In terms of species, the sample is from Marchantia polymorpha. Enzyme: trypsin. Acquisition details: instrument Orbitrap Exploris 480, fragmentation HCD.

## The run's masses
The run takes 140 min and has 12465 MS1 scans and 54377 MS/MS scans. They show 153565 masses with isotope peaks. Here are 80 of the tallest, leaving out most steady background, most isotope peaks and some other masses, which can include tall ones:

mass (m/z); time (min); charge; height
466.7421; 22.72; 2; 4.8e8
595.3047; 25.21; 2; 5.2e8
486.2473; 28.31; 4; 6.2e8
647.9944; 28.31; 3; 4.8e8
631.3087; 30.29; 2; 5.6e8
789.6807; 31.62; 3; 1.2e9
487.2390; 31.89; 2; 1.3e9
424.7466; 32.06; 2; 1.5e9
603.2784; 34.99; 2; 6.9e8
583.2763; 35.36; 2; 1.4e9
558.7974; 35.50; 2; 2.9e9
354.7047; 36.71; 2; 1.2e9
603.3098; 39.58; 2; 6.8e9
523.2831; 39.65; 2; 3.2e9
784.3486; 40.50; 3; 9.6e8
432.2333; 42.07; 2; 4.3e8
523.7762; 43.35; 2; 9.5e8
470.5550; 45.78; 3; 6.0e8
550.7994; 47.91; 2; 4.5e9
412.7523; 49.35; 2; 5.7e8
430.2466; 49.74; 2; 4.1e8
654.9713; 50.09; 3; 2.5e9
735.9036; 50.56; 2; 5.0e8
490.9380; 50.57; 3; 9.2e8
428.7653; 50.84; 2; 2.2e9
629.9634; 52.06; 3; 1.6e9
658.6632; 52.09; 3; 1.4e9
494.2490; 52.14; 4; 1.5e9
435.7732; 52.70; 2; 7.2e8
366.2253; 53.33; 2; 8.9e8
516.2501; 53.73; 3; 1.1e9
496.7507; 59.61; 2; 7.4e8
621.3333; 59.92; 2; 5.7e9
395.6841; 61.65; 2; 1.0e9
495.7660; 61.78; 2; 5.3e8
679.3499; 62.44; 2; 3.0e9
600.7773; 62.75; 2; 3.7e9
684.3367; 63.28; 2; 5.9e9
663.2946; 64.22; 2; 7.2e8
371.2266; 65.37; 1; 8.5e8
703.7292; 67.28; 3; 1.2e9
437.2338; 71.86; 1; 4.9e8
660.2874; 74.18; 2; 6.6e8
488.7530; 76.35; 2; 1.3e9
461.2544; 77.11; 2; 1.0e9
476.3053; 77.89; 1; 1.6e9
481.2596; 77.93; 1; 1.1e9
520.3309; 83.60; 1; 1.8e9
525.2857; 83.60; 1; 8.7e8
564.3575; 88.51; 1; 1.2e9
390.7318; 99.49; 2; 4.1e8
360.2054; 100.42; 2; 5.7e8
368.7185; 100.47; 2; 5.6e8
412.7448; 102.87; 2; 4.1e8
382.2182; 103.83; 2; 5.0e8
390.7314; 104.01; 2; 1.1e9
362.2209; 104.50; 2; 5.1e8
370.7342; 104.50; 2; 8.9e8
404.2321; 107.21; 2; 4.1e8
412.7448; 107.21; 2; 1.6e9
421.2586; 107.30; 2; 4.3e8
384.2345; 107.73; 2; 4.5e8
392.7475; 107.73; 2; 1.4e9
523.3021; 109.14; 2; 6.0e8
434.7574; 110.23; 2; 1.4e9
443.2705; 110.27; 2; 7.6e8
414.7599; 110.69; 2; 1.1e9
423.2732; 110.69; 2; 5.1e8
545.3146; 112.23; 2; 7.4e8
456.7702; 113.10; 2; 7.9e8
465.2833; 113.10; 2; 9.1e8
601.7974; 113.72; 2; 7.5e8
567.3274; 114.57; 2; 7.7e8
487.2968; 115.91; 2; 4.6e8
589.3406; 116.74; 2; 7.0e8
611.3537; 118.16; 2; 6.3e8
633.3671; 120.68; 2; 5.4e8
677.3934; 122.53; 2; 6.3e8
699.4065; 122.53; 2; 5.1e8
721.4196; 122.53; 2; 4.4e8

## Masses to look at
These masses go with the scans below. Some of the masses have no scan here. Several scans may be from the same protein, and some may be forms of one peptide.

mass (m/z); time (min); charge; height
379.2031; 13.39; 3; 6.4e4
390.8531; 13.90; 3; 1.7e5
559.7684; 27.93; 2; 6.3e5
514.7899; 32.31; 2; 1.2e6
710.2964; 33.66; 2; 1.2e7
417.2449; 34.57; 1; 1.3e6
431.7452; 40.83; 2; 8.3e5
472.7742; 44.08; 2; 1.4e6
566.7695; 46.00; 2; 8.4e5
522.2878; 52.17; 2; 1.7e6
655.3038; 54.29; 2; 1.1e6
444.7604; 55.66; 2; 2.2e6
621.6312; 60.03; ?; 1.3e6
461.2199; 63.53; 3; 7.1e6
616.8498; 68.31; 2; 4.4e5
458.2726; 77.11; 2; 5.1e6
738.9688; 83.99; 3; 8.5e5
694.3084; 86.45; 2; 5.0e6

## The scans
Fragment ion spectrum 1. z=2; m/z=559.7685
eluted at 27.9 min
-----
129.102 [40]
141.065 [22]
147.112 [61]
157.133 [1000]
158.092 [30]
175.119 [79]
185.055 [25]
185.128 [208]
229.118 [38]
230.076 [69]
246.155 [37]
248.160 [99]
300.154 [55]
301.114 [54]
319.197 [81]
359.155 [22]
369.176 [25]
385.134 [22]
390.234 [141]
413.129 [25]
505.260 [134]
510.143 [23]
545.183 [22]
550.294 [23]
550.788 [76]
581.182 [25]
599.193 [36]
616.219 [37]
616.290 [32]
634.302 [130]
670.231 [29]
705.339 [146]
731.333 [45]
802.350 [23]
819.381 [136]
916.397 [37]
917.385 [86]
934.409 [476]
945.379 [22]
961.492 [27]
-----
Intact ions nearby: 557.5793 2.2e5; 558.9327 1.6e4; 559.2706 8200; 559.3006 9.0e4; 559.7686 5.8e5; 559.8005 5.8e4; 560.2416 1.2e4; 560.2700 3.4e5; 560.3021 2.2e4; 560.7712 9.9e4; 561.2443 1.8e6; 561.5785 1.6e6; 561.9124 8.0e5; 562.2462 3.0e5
Annotated peaks:
147.11 y1 +K
248.16 y2 +T
319.20 y3 +A
390.23 y4 +A
505.26 y5 +D
634.30 y6 +E
705.34 y7 +A
819.38 y8 +N
934.41 y9 +D
185.13 b2 +AI
300.15 b3 +D
129.10 y1-H2O
616.29 y6-H2O
802.35 y8-NH3
916.40 y9-H2O
917.39 y9-NH3
157.13 a2
229.12 internal-ID
230.08 internal-DN
301.11 internal-DNA
359.16 internal-DAAT
Candidate: AIDNAEDAATK
Probability: 99%
Protein: protein-serine/threonine phosphatase (Mp_4g00910, A0AAF6B506)

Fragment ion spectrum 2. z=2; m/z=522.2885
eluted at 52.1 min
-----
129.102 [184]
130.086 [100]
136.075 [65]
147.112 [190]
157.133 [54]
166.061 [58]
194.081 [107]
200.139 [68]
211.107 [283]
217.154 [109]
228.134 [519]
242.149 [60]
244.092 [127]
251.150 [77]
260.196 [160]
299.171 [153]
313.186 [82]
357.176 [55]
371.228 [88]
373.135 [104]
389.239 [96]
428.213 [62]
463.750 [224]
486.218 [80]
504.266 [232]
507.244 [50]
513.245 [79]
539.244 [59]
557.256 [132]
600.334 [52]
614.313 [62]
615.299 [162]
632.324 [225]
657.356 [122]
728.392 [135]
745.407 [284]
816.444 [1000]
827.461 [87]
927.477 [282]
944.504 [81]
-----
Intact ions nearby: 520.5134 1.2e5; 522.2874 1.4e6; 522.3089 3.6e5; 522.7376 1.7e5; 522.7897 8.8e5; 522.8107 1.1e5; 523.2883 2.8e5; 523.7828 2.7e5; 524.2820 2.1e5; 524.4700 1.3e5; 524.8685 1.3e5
Annotated peaks:
147.11 y1 +K
260.20 y2 +L
389.24 y3 +E
504.27 y4 +D
632.32 y5 +Q
745.41 y6 +L
816.44 y7 +A
944.50 y8 +Q
228.13 b2 +VQ
299.17 b3 +A
129.10 y1-H2O
130.09 y1-NH3
371.23 y3-H2O
614.31 y5-H2O
615.30 y5-NH3
927.48 y8-NH3
463.75 y8-H2O^2+
211.11 b2-NH3
200.14 a2
242.15 internal-LQ
244.09 internal-QD
313.19 internal-QAL
357.18 internal-LQD
373.14 internal-QDE
428.21 internal-ALQD
486.22 internal-LQDE
Candidate: VQALQDELK
Probability: 99%
Protein: Probable alanine--tRNA ligase, chloroplastic (AXG93_1864s1150, A0A176WPA5)

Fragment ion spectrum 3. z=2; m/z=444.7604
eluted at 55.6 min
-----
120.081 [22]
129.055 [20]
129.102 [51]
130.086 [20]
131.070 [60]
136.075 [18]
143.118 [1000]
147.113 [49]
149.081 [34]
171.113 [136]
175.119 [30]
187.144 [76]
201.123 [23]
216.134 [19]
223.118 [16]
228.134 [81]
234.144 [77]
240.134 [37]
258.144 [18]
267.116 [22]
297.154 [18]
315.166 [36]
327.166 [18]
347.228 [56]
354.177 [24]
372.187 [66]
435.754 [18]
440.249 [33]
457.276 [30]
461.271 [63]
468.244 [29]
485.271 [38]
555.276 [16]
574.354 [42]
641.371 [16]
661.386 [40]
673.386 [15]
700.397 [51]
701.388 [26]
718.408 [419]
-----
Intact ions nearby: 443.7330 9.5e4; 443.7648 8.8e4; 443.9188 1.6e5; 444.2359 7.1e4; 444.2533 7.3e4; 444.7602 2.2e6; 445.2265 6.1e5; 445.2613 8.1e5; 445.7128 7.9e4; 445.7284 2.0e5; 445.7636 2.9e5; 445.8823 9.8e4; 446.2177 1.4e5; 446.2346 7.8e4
Annotated peaks:
147.11 y1 +K
234.14 y2 +S
347.23 y3 +L
461.27 y4 +N
574.35 y5 +L
661.39 y6 +S
718.41 y7 +G
171.11 b2 +GI
228.13 b3 +G
315.17 b4 +S
129.10 y1-H2O
130.09 y1-NH3
216.13 y2-H2O
700.40 y7-H2O
701.39 y7-NH3
297.15 b4-H2O
143.12 a2
435.75 precursor-H2O^2+
201.12 internal-SL
240.13 internal-IGS-H2O
258.14 internal-IGS
372.19 internal-GSLN
Candidate: GIGSLNLSK
Probability: 99%
Protein: Signal recognition particle subunit SRP68 (Mp_1g14730, A0AAF6AQ81)

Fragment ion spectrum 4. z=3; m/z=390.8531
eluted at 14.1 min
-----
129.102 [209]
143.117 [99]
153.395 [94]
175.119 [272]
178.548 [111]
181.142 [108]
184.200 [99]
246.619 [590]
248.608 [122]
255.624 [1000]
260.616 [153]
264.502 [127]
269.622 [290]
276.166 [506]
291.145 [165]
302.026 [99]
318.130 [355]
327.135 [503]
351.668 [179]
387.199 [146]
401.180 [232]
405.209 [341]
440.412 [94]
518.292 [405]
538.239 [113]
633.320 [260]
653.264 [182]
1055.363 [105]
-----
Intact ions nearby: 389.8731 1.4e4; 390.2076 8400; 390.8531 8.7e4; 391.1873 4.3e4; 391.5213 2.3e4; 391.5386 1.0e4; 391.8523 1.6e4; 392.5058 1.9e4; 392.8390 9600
Annotated peaks:
175.12 y1 +R
276.17 y2 +T
405.21 y3 +E
518.29 y4 +L
633.32 y5 +D
401.18 b3 +ERD
538.24 b4 +H
269.62 b4^2+
653.26 b5 +D
327.14 b5^2+
387.20 y3-H2O
260.62 b4-H2O^2+
318.13 b5-H2O^2+
Candidate: ERDHDLETR
Probability: 99%
Protein: SART-1 family protein DOT2 (AXG93_4776s1070, A0A176VUA6)

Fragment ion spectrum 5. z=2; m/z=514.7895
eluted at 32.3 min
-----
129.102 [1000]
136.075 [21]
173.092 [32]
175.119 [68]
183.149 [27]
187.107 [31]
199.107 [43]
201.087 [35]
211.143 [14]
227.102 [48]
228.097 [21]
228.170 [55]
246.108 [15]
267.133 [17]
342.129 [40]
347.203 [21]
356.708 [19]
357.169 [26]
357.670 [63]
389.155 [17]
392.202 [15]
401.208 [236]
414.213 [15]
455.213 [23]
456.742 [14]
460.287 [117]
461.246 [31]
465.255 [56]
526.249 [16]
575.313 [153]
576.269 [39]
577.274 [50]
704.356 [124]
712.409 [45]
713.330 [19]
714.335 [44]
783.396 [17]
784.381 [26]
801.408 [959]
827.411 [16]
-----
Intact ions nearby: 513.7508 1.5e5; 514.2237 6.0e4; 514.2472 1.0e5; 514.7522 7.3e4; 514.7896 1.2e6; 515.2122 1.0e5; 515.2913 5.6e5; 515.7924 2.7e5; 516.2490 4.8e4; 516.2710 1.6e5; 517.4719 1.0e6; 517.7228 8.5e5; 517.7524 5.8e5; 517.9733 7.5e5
Annotated peaks:
175.12 y1 +R
347.20 y3 +AT
460.29 y4 +L
575.31 y5 +D
704.36 y6 +E
801.41 y7 +P
401.21 y7^2+
465.26 y8^2+ +K
228.17 b2 +VK
783.40 y7-H2O
784.38 y7-NH3
392.20 y7-H2O^2+
456.74 y8-NH3^2+
211.14 b2-NH3
173.09 internal-AT
199.11 internal-PE-CO
227.10 internal-PE
342.13 internal-PED
455.21 internal-PEDL
526.25 internal-PEDLA
Candidate: VKPEDLATR
Probability: 99%
Protein: Probable alanine--tRNA ligase, chloroplastic (AXG93_1864s1150, A0A176WPA5)

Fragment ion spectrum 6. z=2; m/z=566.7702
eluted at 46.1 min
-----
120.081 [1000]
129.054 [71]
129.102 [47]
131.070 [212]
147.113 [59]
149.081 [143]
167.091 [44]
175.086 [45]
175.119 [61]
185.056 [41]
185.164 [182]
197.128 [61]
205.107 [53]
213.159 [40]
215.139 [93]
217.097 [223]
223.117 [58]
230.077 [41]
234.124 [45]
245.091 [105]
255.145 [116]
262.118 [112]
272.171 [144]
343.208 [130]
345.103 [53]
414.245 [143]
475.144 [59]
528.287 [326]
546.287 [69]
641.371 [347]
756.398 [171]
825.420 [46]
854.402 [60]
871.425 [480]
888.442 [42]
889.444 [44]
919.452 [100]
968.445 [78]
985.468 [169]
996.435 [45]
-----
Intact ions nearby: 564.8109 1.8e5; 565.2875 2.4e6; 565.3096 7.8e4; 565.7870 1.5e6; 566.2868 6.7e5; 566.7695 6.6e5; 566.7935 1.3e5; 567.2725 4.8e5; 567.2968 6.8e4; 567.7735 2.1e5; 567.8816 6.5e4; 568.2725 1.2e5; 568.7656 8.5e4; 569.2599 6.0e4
Annotated peaks:
175.12 y1 +R
272.17 y2 +P
343.21 y3 +A
414.25 y4 +A
528.29 y5 +N
641.37 y6 +I
756.40 y7 +D
871.43 y8 +N(+0.98)
985.47 y9 +N
262.12 b2 +FN
255.15 y2-NH3
854.40 y8-NH3
968.45 y9-NH3
245.09 b2-NH3
475.14 b4-NH3
234.12 a2
230.08 internal-NN(+0.98)
345.10 internal-NN(+0.98)D
120.08 F immonium
Candidate: FNN(+0.98)DINAAPR
Probability: 99%
Protein: SART-1 family protein DOT2 (AXG93_4776s1070, A0A176VUA6)

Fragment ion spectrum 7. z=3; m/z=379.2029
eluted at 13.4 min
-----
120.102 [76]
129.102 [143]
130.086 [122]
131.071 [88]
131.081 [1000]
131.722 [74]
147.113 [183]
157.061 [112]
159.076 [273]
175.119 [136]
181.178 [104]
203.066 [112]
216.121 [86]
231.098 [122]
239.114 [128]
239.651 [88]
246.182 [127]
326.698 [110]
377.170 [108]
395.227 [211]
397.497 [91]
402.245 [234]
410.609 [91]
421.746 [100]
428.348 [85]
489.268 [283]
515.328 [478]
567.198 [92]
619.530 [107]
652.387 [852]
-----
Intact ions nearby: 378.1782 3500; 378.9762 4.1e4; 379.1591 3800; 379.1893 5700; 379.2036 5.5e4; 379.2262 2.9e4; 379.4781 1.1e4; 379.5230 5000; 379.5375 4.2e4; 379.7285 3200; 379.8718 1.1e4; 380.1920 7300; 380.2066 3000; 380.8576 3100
Annotated peaks:
175.12 y1 +R
402.25 y3 +QV
515.33 y4 +I
652.39 y5 +H
326.70 y5^2+
395.23 y6^2+ +H
489.27 y8^2+ +ST
159.08 b2 +SA
131.08 a2
239.11 internal-TH
Candidate: SASTHHIQVR
Probability: 99%
Protein: Pyruvate kinase (Mp_7g00420, A0AAF6BUR1)

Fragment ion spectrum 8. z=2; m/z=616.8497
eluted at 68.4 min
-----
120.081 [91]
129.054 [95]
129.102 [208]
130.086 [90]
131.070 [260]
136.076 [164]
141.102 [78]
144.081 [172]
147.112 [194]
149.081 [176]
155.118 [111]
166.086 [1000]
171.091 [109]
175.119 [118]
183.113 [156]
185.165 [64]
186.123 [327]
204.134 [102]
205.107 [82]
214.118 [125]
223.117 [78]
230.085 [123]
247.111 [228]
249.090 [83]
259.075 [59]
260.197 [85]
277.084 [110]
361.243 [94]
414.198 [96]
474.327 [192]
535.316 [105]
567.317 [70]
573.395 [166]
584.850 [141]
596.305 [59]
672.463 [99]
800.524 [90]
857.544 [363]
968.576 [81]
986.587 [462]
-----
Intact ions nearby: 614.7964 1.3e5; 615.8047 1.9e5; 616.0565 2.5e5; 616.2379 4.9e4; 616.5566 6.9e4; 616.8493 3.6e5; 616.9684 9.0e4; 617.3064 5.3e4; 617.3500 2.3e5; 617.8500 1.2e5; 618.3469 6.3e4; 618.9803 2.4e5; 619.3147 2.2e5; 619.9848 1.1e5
Annotated peaks:
147.11 y1 +K
260.20 y2 +L
361.24 y3 +T
474.33 y4 +L
573.40 y5 +V
672.46 y6 +V
800.52 y8 +GA
857.54 y9 +G
986.59 y10 +E
567.32 y11^2+ +M(+15.99)
247.11 b2 +VM(+15.99)
129.10 y1-H2O
130.09 y1-NH3
968.58 y10-H2O
535.32 y11-CH4SO^2+
183.11 b2-CH4SO
596.31 b7-CH4SO
584.85 precursor-CH4SO^2+
Candidate: VM(+15.99)EGGAVVLTLK
Probability: 99%
Protein: SART-1 family protein DOT2 (AXG93_4776s1070, A0A176VUA6)

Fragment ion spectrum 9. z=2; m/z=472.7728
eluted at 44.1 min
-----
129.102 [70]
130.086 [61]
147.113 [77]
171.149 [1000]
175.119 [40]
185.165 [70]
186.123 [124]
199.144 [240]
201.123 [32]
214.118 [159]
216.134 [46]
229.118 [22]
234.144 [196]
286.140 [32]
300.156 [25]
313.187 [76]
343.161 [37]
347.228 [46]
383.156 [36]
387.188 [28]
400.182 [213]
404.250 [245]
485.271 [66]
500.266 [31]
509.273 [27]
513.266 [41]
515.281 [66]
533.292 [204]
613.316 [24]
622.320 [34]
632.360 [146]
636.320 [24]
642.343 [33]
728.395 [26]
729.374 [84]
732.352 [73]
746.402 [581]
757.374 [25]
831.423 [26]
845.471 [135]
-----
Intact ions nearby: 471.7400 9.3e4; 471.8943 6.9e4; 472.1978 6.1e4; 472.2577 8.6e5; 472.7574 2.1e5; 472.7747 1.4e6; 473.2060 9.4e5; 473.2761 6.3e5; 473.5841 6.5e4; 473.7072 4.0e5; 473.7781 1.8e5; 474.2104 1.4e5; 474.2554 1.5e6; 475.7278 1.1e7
Annotated peaks:
147.11 y1 +K
234.14 y2 +S
347.23 y3 +I
404.25 y4 +G
533.29 y5 +E
632.36 y6 +V
746.40 y7 +N
845.47 y8 +V
199.14 b2 +VV
313.19 b3 +N
129.10 y1-H2O
130.09 y1-NH3
216.13 y2-H2O
515.28 y5-H2O
728.40 y7-H2O
729.37 y7-NH3
171.15 a2
186.12 internal-VN-CO
201.12 internal-IS
214.12 internal-VN
229.12 internal-VE
286.14 internal-VEG
300.16 internal-EGI
343.16 internal-NVE
387.19 internal-EGIS
400.18 internal-NVEG
Candidate: VVNVEGISK
Probability: 99%
Protein: Probable alanine--tRNA ligase, chloroplastic (AXG93_1864s1150, A0A176WPA5)

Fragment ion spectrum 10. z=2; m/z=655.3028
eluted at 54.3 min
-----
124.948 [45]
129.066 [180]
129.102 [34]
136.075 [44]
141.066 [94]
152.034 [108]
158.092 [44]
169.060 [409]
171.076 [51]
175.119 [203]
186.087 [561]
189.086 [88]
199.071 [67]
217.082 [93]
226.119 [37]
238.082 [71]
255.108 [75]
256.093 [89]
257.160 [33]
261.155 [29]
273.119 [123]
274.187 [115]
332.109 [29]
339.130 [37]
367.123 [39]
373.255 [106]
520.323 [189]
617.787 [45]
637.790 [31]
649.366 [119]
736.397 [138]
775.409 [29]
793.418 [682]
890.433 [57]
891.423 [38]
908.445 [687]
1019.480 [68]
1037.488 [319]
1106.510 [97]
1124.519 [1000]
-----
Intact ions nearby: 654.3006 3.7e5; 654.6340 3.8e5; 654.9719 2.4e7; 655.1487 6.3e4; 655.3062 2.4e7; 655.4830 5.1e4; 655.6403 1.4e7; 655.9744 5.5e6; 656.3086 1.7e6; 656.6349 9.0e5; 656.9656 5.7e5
Annotated peaks:
175.12 y1 +R
274.19 y2 +V
373.26 y3 +V
520.32 y4 +F
649.37 y5 +E
736.40 y6 +S
793.42 y7 +G
908.45 y8 +D
1037.49 y9 +E
1124.52 y10 +S
186.09 b2 +GQ
273.12 b3 +S
257.16 y2-NH3
775.41 y7-H2O
890.43 y8-H2O
891.42 y8-NH3
1019.48 y9-H2O
1106.51 y10-H2O
617.79 y11-H2O^2+
169.06 b2-NH3
255.11 b3-H2O
256.09 b3-NH3
158.09 a2
189.09 internal-SE-CO
199.07 internal-SE-H2O
217.08 internal-SE
332.11 internal-SED
Candidate: GQSEDGSEFVVR
Probability: 99%
Protein: Probable alanine--tRNA ligase, chloroplastic (AXG93_1864s1150, A0A176WPA5)

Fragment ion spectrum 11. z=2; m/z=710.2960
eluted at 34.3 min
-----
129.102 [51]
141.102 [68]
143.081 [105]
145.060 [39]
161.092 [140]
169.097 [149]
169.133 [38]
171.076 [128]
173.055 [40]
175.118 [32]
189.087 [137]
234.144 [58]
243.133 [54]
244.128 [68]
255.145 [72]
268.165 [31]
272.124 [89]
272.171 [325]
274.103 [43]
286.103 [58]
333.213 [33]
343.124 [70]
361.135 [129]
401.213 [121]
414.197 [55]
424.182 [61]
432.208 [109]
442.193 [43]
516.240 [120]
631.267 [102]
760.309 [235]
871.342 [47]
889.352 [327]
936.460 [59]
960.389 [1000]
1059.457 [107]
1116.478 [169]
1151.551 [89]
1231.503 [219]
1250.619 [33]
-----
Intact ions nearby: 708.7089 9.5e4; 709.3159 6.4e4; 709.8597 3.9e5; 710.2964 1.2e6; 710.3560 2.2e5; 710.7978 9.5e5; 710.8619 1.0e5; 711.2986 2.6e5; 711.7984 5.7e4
Annotated peaks: no assignments
Candidate: unknown

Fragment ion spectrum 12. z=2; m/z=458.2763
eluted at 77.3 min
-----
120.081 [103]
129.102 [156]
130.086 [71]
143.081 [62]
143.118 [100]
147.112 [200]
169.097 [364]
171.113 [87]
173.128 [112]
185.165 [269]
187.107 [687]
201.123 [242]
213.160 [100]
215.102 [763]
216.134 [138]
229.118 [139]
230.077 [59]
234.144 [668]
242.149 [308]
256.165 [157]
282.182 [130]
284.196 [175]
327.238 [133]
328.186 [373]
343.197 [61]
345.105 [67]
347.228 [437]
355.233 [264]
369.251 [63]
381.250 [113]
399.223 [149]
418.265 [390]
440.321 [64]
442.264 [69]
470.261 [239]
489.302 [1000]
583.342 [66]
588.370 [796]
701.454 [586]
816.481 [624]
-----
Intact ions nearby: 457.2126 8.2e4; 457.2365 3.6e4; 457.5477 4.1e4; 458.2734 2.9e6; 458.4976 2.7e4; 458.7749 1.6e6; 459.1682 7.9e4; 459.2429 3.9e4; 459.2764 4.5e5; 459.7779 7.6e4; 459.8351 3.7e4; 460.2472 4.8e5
Annotated peaks:
147.11 y1 +K
234.14 y2 +S
347.23 y3 +L
418.27 y4 +A
489.30 y5 +A
588.37 y6 +V
701.45 y7 +L
816.48 y8 +D
215.10 b2 +VD
328.19 b3 +L
129.10 y1-H2O
130.09 y1-NH3
216.13 y2-H2O
201.12 y4-NH3^2+
187.11 a2
143.08 internal-AA
143.12 internal-VA-CO
171.11 internal-VA
185.17 internal-LV-CO
213.16 internal-LV
229.12 internal-DL
242.15 internal-VAA
256.17 internal-AAL
284.20 internal-LVA
343.20 internal-AALS
355.23 internal-LVAA
399.22 internal-DLVA
Candidate: VDLVAALSK
Probability: 99%
Protein: Probable alanine--tRNA ligase, chloroplastic (AXG93_1864s1150, A0A176WPA5)

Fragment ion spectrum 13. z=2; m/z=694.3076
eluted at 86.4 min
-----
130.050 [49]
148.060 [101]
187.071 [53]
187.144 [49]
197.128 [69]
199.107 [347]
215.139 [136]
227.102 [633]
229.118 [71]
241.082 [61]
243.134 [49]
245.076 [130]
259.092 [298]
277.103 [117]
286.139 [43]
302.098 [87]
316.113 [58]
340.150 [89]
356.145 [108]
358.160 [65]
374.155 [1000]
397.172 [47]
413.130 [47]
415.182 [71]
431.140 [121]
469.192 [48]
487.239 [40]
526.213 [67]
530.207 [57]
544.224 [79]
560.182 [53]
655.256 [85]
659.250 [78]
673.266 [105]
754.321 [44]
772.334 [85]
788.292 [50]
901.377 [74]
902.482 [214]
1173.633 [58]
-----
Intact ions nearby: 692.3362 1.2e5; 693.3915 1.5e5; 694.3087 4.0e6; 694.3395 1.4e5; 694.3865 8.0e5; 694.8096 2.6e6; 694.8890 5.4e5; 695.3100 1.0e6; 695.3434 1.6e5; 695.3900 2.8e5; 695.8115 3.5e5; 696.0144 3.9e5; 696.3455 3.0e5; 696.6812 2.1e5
Annotated peaks:
148.06 y1 +E
277.10 y2 +E
374.16 y3 +P
487.24 y4 +I
243.13 b2 +EI
358.16 b3 +D
544.22 b5 +EG
673.27 b6 +E
772.33 b7 +V
901.38 b8 +E
130.05 y1-H2O
259.09 y2-H2O
356.15 y3-H2O
340.15 b3-H2O
469.19 b4-H2O
526.21 b5-H2O
655.26 b6-H2O
754.32 b7-H2O
215.14 a2
187.07 internal-EG
199.11 internal-PE-CO
227.10 internal-PE
229.12 internal-ID
245.08 internal-DE
286.14 internal-GEV
302.10 internal-DEG
316.11 internal-EGE
415.18 internal-IDEG
431.14 internal-DEGE
Candidate: EIDEGEVEIPEE
Probability: 99%
Protein: Anaphase-promoting complex subunit 5 (AXG93_3960s1470, A0A176VKF9)

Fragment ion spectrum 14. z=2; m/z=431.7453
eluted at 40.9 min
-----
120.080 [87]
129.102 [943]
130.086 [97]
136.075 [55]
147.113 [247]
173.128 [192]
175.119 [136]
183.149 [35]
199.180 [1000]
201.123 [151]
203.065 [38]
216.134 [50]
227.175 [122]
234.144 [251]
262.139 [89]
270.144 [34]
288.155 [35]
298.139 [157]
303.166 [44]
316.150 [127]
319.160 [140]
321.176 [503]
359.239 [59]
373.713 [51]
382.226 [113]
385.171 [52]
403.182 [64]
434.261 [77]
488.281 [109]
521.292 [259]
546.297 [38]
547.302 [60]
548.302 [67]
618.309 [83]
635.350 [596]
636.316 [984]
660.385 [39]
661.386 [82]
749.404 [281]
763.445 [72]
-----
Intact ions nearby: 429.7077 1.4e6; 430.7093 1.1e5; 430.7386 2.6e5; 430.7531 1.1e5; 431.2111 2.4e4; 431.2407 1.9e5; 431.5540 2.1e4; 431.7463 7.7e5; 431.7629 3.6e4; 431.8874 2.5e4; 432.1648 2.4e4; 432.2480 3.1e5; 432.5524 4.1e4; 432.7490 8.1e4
Annotated peaks:
147.11 y1 +K
234.14 y2 +S
321.18 y3 +S
434.26 y4 +I
521.29 y5 +S
636.32 y6 +D
749.40 y7 +I
227.18 b2 +LI
129.10 y1-H2O
130.09 y1-NH3
216.13 y2-H2O
303.17 y3-H2O
618.31 y6-H2O
199.18 a2
173.13 internal-SI-CO
201.12 internal-SI
203.07 internal-DS
270.14 internal-SIS-H2O
288.16 internal-SIS
298.14 internal-IDS-H2O
316.15 internal-IDS
403.18 internal-DSIS
Candidate: LIDSISSK
Probability: 99%
Protein: Mediator complex subunit 14 (AXG93_1409s1250, A0A176WHZ1)

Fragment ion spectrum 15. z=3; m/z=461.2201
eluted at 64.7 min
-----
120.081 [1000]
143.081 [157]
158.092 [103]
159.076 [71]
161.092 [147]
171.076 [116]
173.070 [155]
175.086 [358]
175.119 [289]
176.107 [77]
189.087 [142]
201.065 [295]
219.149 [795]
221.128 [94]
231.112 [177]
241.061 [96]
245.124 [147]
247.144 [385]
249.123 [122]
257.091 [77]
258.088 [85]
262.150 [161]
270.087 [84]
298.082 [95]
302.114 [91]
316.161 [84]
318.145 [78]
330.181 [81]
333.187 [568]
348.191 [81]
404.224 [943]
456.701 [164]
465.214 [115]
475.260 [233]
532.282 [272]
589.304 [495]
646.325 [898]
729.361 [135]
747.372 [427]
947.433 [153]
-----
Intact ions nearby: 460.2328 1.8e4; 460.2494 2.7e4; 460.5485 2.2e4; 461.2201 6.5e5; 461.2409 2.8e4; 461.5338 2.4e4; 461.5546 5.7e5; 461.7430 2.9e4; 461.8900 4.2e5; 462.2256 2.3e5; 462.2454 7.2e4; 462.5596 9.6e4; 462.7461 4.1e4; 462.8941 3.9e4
Annotated peaks: no assignments
Candidate: unknown

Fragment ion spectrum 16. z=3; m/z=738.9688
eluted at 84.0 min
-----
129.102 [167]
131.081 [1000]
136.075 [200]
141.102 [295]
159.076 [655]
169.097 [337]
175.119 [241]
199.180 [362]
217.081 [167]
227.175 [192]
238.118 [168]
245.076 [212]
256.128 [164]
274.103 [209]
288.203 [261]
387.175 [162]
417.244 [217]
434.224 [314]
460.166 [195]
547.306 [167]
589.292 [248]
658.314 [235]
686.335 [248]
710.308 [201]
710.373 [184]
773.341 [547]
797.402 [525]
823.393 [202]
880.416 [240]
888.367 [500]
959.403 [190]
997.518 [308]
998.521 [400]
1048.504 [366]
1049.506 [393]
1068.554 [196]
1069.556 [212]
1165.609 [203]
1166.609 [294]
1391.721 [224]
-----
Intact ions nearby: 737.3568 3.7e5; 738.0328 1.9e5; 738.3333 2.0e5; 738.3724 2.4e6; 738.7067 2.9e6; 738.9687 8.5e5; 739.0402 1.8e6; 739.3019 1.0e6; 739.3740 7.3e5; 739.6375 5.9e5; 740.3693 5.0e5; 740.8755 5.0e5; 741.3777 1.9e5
Annotated peaks:
175.12 y1 +R
288.20 y2 +L
417.24 y3 +E
589.29 y5 +GD
227.18 b2 +IL
686.34 b6
658.31 y6-H3PO4
773.34 y7-H3PO4
387.18 y7-H3PO4^2+
888.37 y8-H3PO4
959.40 y9-H3PO4
199.18 a2
460.17 internal-SEQD
Candidate: ILSEQDVEEDADDS(+79.97)GDELR
Probability: 99%
Protein: SART-1 family protein DOT2 (AXG93_4776s1070, A0A176VUA6)

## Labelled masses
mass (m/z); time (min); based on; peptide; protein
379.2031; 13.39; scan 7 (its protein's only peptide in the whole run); SASTHHIQVR; Pyruvate kinase (A0AAF6BUR1) (rests on one peptide)
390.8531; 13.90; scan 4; ERDHDLETR; SART-1 family protein DOT2 (A0A176VUA6)
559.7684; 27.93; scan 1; AIDNAEDAATK; protein-serine/threonine phosphatase (A0AAF6B506)
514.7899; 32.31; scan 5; VKPEDLATR; Probable alanine--tRNA ligase, chloroplastic (A0A176WPA5)
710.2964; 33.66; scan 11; unlabelled; -
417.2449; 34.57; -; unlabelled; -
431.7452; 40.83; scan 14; LIDSISSK; Mediator complex subunit 14 (A0A176WHZ1)
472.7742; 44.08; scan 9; VVNVEGISK; Probable alanine--tRNA ligase, chloroplastic (A0A176WPA5)
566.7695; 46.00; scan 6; FNN(+0.98)DINAAPR; SART-1 family protein DOT2 (A0A176VUA6)
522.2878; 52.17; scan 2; VQALQDELK; Probable alanine--tRNA ligase, chloroplastic (A0A176WPA5)
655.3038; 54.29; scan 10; GQSEDGSEFVVR; Probable alanine--tRNA ligase, chloroplastic (A0A176WPA5)
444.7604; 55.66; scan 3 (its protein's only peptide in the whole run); GIGSLNLSK; Signal recognition particle subunit SRP68 (A0AAF6AQ81) (rests on one peptide)
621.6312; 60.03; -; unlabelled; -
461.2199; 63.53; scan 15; unlabelled; -
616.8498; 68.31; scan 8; VM(+15.99)EGGAVVLTLK; SART-1 family protein DOT2 (A0A176VUA6)
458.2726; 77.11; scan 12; VDLVAALSK; Probable alanine--tRNA ligase, chloroplastic (A0A176WPA5)
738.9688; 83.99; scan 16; ILSEQDVEEDADDS(+79.97)GDELR; SART-1 family protein DOT2 (A0A176VUA6)
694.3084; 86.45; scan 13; EIDEGEVEIPEE; Anaphase-promoting complex subunit 5 (A0A176VKF9)

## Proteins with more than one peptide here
- Scans 2, 5, 9, 10 and 12: 5 peptides of Probable alanine--tRNA ligase, chloroplastic (AXG93_1864s1150, A0A176WPA5). These scans cover residues 608-619, 755-763, 823-840 and 974-982 of its 984 residues.
- Scans 4, 6, 8 and 16: 4 peptides of SART-1 family protein DOT2 (AXG93_4776s1070, A0A176VUA6). These scans cover residues 260-268, 349-367, 388-399 and 445-454 of its 962 residues.